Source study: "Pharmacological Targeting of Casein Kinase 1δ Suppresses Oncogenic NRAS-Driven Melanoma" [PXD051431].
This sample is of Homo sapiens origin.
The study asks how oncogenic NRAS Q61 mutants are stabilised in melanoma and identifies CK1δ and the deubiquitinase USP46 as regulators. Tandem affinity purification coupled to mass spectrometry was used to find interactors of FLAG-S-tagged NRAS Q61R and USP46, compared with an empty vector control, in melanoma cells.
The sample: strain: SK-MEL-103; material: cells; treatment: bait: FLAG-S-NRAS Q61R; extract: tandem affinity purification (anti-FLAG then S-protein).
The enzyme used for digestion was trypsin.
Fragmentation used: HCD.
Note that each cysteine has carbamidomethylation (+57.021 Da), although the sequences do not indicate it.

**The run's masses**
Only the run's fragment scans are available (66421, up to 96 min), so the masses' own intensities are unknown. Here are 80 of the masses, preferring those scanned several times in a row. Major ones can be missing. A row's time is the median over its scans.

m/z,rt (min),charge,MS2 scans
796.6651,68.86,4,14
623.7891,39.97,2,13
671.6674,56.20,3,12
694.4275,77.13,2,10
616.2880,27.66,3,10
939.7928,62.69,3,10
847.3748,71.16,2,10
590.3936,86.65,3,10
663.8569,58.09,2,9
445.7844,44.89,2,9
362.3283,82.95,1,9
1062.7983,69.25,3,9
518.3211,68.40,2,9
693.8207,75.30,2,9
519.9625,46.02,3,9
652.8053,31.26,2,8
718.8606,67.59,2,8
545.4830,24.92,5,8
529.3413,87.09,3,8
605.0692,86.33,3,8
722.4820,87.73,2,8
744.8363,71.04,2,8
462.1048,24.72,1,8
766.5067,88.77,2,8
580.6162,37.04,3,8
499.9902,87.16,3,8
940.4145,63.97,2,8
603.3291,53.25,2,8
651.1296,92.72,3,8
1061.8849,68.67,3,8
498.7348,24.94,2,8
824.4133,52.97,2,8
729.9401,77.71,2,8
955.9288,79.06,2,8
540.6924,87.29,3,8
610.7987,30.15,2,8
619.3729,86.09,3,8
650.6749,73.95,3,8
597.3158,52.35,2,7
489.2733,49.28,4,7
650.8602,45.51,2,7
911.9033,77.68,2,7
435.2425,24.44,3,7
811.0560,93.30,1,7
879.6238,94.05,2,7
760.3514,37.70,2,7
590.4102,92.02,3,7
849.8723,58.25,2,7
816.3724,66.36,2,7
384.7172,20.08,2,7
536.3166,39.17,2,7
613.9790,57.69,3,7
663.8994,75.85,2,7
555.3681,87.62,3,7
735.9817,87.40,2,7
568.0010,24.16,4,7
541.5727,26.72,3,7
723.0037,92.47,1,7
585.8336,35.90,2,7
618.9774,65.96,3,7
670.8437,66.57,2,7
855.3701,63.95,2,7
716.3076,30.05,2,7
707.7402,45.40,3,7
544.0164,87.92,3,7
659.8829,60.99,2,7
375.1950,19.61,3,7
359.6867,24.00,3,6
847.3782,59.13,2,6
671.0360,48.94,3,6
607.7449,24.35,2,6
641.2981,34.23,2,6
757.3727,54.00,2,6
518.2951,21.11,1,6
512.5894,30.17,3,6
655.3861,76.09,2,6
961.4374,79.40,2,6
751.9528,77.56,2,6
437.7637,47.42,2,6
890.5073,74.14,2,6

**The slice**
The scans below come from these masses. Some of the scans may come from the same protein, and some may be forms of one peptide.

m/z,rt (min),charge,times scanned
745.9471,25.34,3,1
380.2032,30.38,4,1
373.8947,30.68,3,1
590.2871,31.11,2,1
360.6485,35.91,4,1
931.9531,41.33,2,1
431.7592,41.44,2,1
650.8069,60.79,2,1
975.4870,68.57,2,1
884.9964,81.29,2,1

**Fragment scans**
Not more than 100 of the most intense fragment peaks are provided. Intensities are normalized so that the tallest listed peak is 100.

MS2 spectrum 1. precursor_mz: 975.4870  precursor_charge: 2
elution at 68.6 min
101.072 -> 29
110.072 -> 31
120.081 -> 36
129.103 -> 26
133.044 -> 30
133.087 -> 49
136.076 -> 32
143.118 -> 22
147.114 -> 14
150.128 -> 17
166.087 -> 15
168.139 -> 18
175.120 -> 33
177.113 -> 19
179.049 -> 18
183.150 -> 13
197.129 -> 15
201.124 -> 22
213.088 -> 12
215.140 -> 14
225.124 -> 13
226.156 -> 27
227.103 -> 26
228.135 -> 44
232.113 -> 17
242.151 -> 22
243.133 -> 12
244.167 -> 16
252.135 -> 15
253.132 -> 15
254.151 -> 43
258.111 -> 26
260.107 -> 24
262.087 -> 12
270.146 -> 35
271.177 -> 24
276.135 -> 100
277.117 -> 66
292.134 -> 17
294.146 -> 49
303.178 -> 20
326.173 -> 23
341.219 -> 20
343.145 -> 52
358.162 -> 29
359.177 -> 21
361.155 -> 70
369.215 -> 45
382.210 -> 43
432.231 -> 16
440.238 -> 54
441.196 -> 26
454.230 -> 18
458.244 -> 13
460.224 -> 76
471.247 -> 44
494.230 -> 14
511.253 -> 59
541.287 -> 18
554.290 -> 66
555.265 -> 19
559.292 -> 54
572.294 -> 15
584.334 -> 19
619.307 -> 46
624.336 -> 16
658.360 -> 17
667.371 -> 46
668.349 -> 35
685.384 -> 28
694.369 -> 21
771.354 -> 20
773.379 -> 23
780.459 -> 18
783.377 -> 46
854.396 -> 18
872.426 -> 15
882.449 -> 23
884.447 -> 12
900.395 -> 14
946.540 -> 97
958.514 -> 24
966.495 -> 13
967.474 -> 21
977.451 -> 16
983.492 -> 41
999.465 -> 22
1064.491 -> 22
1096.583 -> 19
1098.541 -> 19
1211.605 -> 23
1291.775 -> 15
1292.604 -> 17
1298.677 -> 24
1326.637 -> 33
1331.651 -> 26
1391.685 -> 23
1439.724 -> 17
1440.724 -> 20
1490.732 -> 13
Top hit: VTCVVVDISKDDPEVQF
How sure: 99%
Not ruled out: none found
Ion assignments: 101.072: Imm-Q; 120.081: Imm-F; 133.044: Imm-C(cam); 166.087: y1; 201.124: b2; 276.135: y2-18; 277.117: y2-17; 294.146: y2; 326.173: internal-PEV; 343.145: b3-18; 359.177: internal-CVV; 361.155: b3; 432.231: a4; 441.196: internal-DPEV; 454.230: internal-PEVQ; 458.244: internal-CVVV; 460.224: b4; 541.287: b5-18; 559.292: b5; 619.307: y5; 658.360: b6; 773.379: b7; 977.451: y8; 1064.491: y9; 1292.604: y11; 1331.651: b12; 1391.685: y12; 1490.732: y13

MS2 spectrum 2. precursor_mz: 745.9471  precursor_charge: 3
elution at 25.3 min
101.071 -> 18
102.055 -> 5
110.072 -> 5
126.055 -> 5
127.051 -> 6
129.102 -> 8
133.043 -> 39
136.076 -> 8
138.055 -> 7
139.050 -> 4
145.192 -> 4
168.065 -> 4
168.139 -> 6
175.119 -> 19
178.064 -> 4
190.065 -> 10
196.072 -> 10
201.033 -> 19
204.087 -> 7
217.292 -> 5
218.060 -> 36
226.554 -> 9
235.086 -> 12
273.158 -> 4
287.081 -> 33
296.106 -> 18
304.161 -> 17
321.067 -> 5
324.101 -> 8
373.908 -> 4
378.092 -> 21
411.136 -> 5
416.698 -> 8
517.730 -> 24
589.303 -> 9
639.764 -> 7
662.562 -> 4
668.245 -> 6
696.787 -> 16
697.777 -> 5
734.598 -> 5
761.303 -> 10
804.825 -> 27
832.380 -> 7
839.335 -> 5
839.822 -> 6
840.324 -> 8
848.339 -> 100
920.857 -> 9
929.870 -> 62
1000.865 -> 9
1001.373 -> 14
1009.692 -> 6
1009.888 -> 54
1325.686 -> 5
Top hit: GCCYSSENEDSDQDREER
How sure: 99%
Not ruled out: none found
Source protein: Ragulator complex protein LAMTOR1 (LAMTOR1, Q6IAA8)
Ion assignments: 101.071: Imm-Q; 102.055: Imm-E; 133.043: Imm-C(cam); 136.076: Imm-Y; 175.119: y1; 190.065: a2; 218.060: b2; 296.106: internal-CY-28; 304.161: y2; 321.067: internal-CC; 324.101: internal-CY; 378.092: b3; 411.136: internal-CYS; 416.698: y6^2; 517.730: y8^2; 589.303: y4; 639.764: y10^2; 696.787: y11^2; 761.303: y12^2; 804.825: y13^2; 832.380: y6; 839.335: y14-18^2; 839.822: y14-17^2; 840.324: y14-17^2 isotope; 848.339: y14^2; 920.857: y15-18^2; 929.870: y15^2; 1000.865: y16-18^2; 1001.373: y16-17^2; 1009.888: y16^2

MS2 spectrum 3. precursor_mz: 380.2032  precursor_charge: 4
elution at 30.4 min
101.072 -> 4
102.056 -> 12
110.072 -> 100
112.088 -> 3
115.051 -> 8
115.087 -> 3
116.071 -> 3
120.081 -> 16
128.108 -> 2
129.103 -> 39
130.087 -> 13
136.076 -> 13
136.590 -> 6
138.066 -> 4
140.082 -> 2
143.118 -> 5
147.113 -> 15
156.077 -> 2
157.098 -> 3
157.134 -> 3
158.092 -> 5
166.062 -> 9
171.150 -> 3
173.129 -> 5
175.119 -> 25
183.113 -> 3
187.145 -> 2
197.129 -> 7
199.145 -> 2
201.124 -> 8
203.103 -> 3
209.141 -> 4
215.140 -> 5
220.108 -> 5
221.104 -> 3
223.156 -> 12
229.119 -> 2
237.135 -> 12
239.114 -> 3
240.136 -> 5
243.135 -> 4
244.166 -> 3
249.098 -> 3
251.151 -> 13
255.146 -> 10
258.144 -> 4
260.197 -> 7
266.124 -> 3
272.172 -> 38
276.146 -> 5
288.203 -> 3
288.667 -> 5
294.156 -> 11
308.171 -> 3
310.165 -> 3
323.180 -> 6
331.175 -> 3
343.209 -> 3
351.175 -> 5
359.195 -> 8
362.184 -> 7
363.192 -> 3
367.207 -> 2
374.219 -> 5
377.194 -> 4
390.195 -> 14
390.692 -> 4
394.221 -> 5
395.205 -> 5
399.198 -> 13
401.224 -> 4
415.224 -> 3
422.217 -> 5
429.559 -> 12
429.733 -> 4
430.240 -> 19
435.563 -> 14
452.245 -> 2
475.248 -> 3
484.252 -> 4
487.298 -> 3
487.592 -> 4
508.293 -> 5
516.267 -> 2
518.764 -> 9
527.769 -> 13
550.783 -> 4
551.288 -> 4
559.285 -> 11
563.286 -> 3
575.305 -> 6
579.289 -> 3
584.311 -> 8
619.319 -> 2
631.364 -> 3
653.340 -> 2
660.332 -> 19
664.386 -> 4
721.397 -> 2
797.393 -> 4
Top hit: GGVHISGLHTESAPR
How sure: 99%
Not ruled out: none found
Source protein: Fatty acid synthase (FASN, P49327)
Ion assignments: 102.056: Imm-E; 110.072: Imm-H; 112.088: Imm-R-17; 115.051: b2; 129.103: internal-GV-28; 136.590: y2^2; 157.098: internal-GV; 158.092: y1-17; 173.129: internal-IS-28; 175.119: y1; 183.113: internal-IS-18; 201.124: internal-IS; 209.141: internal-VH-28; 221.104: internal-HT-18; 223.156: internal-HI-28; 237.135: internal-VH; 239.114: internal-HT; 240.136: internal-ISG-18; 251.151: internal-HI; 255.146: y2-17; 258.144: internal-ISG; 272.172: y2; 294.156: internal-GVH; 308.171: internal-GLH; 323.180: a4; 343.209: y3; 351.175: b4; 390.195: y7-18^2; 395.205: internal-HISG; 399.198: y7^2; 429.733: b9^2; 430.240: y4; 435.563: y12^3; 475.248: y9-18^2; 484.252: y9^2; 487.592: y14^3; 518.764: y10-18^2; 527.769: y10^2; 551.288: b6; 559.285: y5; 575.305: y11-18^2; 579.289: b12-18^2; 584.311: y11^2; 660.332: y6; 721.397: b8; 797.393: y7

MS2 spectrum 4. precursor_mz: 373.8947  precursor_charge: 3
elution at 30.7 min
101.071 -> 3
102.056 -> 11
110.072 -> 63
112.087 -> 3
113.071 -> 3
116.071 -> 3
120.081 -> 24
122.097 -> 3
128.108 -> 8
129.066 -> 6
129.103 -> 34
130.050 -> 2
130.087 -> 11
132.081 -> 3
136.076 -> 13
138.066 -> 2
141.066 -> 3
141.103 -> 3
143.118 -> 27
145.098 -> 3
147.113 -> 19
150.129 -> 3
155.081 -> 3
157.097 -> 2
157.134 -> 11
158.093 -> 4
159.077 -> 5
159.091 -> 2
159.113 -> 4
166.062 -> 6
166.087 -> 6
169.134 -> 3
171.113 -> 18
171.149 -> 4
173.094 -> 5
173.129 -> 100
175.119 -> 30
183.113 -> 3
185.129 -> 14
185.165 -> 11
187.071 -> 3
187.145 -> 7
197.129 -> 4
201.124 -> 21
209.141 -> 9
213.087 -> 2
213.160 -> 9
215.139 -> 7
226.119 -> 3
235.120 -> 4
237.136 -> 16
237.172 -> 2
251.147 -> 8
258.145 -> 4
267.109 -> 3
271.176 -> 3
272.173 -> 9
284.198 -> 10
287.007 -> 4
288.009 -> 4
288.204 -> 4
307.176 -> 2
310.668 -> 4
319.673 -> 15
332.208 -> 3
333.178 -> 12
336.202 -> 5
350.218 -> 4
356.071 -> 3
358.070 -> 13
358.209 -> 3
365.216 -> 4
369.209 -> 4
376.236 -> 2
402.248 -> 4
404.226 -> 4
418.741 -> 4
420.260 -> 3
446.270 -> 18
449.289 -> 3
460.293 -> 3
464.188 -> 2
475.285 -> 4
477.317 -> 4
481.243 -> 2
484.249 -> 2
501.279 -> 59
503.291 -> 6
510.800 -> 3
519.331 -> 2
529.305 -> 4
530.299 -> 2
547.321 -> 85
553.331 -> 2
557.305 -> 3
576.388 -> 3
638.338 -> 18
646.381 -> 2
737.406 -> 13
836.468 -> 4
Top hit: VALVVHPGTAR
How sure: 99%
Not ruled out: none found
Source protein: Syntaxin-4 (STX4, Q12846)
Ion assignments: 110.072: Imm-H; 112.087: Imm-R-17; 143.118: a2; 158.093: y1-17; 171.113: b2; 175.119: y1; 251.147: y5^2; 284.198: b3; 310.668: y6-18^2; 319.673: y6^2; 336.202: internal-VVH; 369.209: y7^2; 404.226: y4; 418.741: y8^2; 449.289: internal-LVVH; 475.285: y9^2; 484.249: y5-17; 501.279: y5; 510.800: y10^2; 638.338: y6; 737.406: y7; 836.468: y8

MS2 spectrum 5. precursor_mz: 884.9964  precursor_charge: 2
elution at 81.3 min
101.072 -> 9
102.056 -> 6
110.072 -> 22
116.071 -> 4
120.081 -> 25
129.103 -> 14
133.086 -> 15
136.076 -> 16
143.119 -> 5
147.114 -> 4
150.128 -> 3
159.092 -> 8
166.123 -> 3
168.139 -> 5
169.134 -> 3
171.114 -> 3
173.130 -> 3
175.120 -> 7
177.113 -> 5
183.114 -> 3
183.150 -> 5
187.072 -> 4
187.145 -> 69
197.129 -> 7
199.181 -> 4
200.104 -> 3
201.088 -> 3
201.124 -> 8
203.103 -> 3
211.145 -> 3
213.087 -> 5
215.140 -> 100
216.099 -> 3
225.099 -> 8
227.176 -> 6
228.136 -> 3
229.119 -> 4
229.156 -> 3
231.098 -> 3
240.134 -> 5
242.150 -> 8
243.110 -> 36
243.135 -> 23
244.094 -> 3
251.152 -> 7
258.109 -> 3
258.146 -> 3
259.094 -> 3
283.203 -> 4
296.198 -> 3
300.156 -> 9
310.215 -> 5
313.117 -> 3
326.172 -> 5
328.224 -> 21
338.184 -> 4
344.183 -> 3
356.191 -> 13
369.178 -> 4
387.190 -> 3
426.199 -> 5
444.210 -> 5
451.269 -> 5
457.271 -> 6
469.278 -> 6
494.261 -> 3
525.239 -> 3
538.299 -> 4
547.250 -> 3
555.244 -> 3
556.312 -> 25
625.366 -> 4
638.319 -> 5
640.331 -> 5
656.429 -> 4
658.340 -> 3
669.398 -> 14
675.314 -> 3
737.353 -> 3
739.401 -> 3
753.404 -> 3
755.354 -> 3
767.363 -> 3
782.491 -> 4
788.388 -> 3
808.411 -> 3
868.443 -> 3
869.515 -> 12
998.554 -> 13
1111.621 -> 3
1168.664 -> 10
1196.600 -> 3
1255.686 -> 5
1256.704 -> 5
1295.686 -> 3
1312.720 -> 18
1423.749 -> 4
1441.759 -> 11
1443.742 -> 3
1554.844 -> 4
Top hit: TLLEGSGLESIISIIHS
How sure: 99%
Not ruled out: none found
Source protein: Fatty acid synthase (FASN, P49327)
Ion assignments: 102.056: Imm-E; 110.072: Imm-H; 143.119: internal-GL-28; 171.114: internal-GL; 173.130: internal-SI-28; 183.114: internal-SI-18; 187.072: internal-EG; 187.145: a2; 197.129: b2-18; 199.181: internal-LL-28; 201.124: internal-SI; 215.140: b2; 225.099: y2-18; 227.176: internal-LL; 240.134: internal-SGL-18; 243.110: y2; 243.135: internal-LE; 251.152: internal-IH; 258.146: internal-SGL; 300.156: internal-LEG; 310.215: b3-18; 328.224: b3; 338.184: y3-18; 356.191: y3; 387.190: internal-LEGS; 451.269: y4-18; 457.271: b4; 469.278: y4; 538.299: y5-18; 556.312: y5; 640.331: b7-18; 658.340: b7; 669.398: y6; 753.404: b8-18; 782.491: y7; 869.515: y8; 998.554: y9; 1168.664: y11; 1255.686: y12; 1312.720: y13; 1423.749: y14-18; 1441.759: y14; 1554.844: y15

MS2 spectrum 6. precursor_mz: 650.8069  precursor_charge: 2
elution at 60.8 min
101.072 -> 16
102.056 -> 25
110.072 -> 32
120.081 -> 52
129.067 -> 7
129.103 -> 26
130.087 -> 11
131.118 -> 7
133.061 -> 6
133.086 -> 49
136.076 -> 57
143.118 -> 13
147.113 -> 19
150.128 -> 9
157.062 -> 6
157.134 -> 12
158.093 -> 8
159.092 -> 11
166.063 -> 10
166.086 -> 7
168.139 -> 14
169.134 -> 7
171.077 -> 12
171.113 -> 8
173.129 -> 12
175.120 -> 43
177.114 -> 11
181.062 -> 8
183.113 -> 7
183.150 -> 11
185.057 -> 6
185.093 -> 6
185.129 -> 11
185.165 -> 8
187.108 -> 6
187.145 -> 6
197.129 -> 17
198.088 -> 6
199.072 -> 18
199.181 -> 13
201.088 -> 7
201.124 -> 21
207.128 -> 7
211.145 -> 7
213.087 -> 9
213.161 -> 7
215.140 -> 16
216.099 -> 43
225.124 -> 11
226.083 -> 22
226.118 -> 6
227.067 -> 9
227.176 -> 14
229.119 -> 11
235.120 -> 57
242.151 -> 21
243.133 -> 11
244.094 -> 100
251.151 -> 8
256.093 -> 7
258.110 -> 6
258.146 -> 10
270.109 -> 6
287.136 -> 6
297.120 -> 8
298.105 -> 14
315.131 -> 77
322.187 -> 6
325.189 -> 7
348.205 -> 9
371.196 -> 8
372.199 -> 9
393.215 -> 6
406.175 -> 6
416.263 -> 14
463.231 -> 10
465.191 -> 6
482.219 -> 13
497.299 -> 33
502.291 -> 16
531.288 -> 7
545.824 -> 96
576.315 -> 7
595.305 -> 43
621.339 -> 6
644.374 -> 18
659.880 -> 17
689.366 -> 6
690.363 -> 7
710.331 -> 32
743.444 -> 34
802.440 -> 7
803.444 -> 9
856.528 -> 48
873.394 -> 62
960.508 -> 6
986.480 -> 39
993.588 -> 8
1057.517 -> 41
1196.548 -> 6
Top hit: NEALYDICFR
How sure: 99%
Not ruled out: none found
Source protein: Tubulin beta chain (TUBB, P07437) (or a close relative)
Ion assignments: 102.056: Imm-E; 120.081: Imm-F; 136.076: Imm-Y; 158.093: y1-17; 175.120: y1; 216.099: a2; 226.083: b2-18; 227.067: b2-17; 244.094: b2; 287.136: a3; 297.120: b3-18; 298.105: b3-17; 315.131: b3; 322.187: y2; 465.191: y3-17; 482.219: y3; 595.305: y4; 710.331: y5; 873.394: y6; 986.480: y7; 1057.517: y8

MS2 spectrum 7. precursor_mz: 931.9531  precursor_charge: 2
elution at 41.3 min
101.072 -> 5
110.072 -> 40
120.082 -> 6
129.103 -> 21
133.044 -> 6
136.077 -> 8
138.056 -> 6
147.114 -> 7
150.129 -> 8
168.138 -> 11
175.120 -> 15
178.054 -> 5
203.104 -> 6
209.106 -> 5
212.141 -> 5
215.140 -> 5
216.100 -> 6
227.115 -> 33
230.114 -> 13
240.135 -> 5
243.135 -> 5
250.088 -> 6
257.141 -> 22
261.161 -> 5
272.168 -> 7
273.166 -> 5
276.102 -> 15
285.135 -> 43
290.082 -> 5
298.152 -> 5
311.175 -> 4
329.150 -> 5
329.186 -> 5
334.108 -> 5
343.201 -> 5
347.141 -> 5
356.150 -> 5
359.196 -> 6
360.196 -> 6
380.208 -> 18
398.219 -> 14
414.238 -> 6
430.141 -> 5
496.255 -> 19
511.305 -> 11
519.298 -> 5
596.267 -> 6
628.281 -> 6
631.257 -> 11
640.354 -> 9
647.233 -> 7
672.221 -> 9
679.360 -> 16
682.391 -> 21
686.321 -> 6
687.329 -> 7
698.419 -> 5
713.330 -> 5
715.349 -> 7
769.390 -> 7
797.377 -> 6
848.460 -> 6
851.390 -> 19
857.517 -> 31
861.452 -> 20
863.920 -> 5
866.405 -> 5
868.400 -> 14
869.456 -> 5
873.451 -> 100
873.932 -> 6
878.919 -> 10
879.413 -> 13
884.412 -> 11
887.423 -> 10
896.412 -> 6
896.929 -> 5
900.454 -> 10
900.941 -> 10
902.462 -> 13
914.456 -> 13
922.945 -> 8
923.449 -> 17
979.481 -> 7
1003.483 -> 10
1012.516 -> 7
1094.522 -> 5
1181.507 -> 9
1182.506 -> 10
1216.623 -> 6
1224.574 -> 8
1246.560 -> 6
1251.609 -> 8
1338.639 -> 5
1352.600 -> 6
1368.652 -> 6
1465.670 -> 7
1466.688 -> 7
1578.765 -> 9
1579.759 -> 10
Top hit: HFLLEEDKPEEPTAHA
How sure: 99%
Not ruled out: none found
Source protein: Fatty acid synthase (FASN, P49327)
Ion assignments: 110.072: Imm-H; 120.082: Imm-F; 209.106: y2-18; 227.115: y2; 257.141: a2; 285.135: b2; 298.152: y3; 380.208: b3-18; 398.219: b3; 496.255: y5; 511.305: b4; 640.354: b5; 769.390: b6; 851.390: y8; 866.405: b7-18; 878.919: b15-17^2; 879.413: b15-17^2 isotope; 884.412: b7; 887.423: b15^2; 922.945: p-18^2; 923.449: p-17^2; 979.481: y9; 1012.516: b8; 1094.522: y10; 1352.600: y12; 1465.670: y13; 1578.765: y14; 1579.759: y14 isotope

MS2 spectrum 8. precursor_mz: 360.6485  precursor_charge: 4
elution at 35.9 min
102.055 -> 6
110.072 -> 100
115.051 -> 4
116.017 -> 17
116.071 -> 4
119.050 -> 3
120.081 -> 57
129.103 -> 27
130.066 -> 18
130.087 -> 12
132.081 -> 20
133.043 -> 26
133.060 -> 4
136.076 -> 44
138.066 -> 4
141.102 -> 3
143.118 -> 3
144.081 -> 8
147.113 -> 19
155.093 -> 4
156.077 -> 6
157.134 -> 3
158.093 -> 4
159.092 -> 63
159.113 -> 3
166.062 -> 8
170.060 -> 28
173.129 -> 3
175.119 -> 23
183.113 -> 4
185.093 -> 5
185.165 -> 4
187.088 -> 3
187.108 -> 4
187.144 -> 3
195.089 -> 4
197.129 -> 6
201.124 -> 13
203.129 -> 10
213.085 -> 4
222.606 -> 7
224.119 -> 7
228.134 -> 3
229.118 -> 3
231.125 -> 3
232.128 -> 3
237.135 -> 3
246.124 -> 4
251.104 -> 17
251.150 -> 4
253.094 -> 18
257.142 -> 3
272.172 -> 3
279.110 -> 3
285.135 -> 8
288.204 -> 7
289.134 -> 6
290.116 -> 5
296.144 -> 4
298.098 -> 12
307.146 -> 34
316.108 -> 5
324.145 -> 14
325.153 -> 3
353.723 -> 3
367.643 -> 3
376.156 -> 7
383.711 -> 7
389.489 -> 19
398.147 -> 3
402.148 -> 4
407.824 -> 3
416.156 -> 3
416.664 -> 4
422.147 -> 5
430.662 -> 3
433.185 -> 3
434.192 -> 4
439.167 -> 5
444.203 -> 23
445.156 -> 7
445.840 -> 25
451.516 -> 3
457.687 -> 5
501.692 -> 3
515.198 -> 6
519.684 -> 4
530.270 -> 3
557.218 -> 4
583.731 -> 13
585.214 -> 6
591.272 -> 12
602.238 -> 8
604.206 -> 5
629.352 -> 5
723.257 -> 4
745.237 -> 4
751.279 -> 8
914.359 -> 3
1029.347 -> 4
Top hit: SWHDYCFHCK
How sure: 99%
Not ruled out: none found
Source protein: Isoform 1 of Four and a half LIM domains protein 1 (FHL1, Q13642-1) (or a close relative)
Ion assignments: 110.072: Imm-H; 120.081: Imm-F; 129.103: y1-18; 130.087: y1-17; 133.043: Imm-C(cam); 136.076: Imm-Y; 147.113: y1; 159.092: Imm-W; 222.606: y3^2; 246.124: a2; 251.104: y5^3; 253.094: internal-HD; 257.142: internal-FH-28; 285.135: internal-FH; 289.134: y2-18; 290.116: y2-17; 298.098: internal-HC; 307.146: y2; 324.145: internal-WH; 367.643: y5-17^2; 376.156: y5^2; 389.489: y8^3; 416.156: internal-HDY; 444.203: y3; 451.516: y9^3; 457.687: y6^2; 515.198: y7^2; 583.731: y8^2; 591.272: y4; 602.238: internal-WHDY; 914.359: y6

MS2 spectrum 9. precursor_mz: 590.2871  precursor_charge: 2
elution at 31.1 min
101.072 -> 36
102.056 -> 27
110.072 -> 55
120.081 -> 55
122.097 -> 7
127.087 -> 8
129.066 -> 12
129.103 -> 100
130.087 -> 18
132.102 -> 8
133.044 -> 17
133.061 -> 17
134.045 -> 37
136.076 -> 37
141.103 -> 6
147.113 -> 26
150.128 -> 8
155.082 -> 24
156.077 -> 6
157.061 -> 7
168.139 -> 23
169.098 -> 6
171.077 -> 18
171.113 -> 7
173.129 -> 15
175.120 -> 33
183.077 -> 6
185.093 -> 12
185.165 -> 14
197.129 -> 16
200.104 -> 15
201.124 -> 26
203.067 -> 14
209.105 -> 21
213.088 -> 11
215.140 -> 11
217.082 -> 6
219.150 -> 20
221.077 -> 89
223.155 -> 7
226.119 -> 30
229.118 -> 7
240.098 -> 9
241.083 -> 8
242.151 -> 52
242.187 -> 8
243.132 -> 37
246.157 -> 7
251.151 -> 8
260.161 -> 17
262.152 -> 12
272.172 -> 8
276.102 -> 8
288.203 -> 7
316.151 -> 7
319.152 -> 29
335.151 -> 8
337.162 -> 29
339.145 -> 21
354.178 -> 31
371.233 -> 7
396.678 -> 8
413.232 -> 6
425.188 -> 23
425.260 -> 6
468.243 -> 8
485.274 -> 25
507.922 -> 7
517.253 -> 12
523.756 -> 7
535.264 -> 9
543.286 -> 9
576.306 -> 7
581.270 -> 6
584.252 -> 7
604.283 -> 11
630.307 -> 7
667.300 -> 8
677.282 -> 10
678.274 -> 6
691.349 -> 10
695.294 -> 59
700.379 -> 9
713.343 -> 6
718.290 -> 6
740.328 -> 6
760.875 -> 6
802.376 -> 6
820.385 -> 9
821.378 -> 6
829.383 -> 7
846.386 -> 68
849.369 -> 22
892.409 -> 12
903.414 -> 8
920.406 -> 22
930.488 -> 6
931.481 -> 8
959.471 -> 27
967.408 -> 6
Top hit: HAQPTCPGAQL
How sure: 99%
Not ruled out: none found
Source protein: Fatty acid synthase (FASN, P49327)
Ion assignments: 101.072: Imm-Q; 110.072: Imm-H; 132.102: y1; 133.044: Imm-C(cam); 209.105: b2; 226.119: internal-PGA; 242.151: y2-18; 243.132: y2-17; 260.161: y2; 319.152: b3-18; 337.162: b3; 339.145: b6-18^2; 354.178: internal-PGAQ; 396.678: b7^2; 425.188: b8^2; 468.243: y5-17; 485.274: y5; 517.253: b5-18; 535.264: b5; 584.252: internal-PTCPGA; 667.300: a6; 677.282: b6-18; 678.274: b6-17; 695.294: b6; 821.378: a8; 849.369: b8; 892.409: a9; 920.406: b9

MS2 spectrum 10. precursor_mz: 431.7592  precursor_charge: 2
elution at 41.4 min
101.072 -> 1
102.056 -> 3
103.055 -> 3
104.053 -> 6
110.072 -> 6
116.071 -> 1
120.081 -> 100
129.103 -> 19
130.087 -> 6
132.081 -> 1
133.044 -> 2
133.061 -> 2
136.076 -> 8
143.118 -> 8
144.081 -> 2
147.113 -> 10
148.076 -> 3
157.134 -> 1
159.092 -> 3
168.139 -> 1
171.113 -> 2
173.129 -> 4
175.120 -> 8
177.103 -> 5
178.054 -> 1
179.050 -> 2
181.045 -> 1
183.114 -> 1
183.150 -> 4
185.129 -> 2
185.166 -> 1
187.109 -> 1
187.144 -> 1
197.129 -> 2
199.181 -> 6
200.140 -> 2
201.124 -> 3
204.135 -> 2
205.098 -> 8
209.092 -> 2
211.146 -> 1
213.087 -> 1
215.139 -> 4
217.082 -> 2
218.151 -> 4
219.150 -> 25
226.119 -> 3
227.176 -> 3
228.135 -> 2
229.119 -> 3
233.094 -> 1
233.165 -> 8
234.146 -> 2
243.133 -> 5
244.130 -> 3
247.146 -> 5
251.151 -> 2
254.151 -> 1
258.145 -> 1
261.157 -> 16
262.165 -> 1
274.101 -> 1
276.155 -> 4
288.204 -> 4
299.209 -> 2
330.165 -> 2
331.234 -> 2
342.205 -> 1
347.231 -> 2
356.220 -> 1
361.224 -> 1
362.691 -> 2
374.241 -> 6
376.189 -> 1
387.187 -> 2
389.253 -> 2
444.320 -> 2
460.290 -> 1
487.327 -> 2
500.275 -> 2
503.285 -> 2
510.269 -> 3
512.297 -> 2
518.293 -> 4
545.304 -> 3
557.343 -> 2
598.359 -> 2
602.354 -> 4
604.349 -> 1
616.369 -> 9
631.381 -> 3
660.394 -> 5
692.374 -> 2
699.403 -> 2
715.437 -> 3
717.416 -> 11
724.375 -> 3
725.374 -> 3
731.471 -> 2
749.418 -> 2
Top hit: FVELINK
How sure: 99%
Not ruled out: none found
Source protein: Syntaxin-4 (STX4, Q12846)
Ion assignments: 102.056: Imm-E; 120.081: Imm-F; 129.103: y1-18; 130.087: y1-17; 147.113: y1; 199.181: internal-LI-28; 200.140: internal-IN-28; 201.124: internal-VE-28; 215.139: internal-EL-28; 219.150: a2; 227.176: internal-LI; 228.135: internal-IN; 229.119: internal-VE; 243.133: internal-EL; 244.130: y2-17; 247.146: b2; 261.157: y2; 342.205: internal-VEL; 356.220: internal-ELI; 374.241: y3; 376.189: b3; 487.327: y4; 598.359: y5-18; 602.354: b5; 616.369: y5; 715.437: y6

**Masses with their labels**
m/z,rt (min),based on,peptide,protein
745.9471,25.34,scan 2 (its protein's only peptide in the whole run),GCCYSSENEDSDQDREER,LAMTOR1 (rests on one peptide)
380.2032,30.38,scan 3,GGVHISGLHTESAPR,FASN
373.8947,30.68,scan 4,VALVVHPGTAR,STX4
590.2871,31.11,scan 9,HAQPTCPGAQL,FASN
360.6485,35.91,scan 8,SWHDYCFHCK,FHL1 (or a close relative)
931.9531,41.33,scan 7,HFLLEEDKPEEPTAHA,FASN
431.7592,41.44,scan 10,FVELINK,STX4
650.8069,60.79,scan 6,NEALYDICFR,TUBB (or a close relative)
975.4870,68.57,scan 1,VTCVVVDISKDDPEVQF,-
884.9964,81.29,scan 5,TLLEGSGLESIISIIHS,FASN

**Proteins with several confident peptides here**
- Scans 3, 5, 7 and 9: 4 peptides of Fatty acid synthase (FASN, P49327). These scans cover residues 1090-1104, 1516-1531, 1553-1563 and 2483-2499 of its 2511 residues.
- Scans 4 and 10: 2 peptides of Syntaxin-4 (STX4, Q12846). These scans cover residues 23-33 and 134-140 of its 297 residues.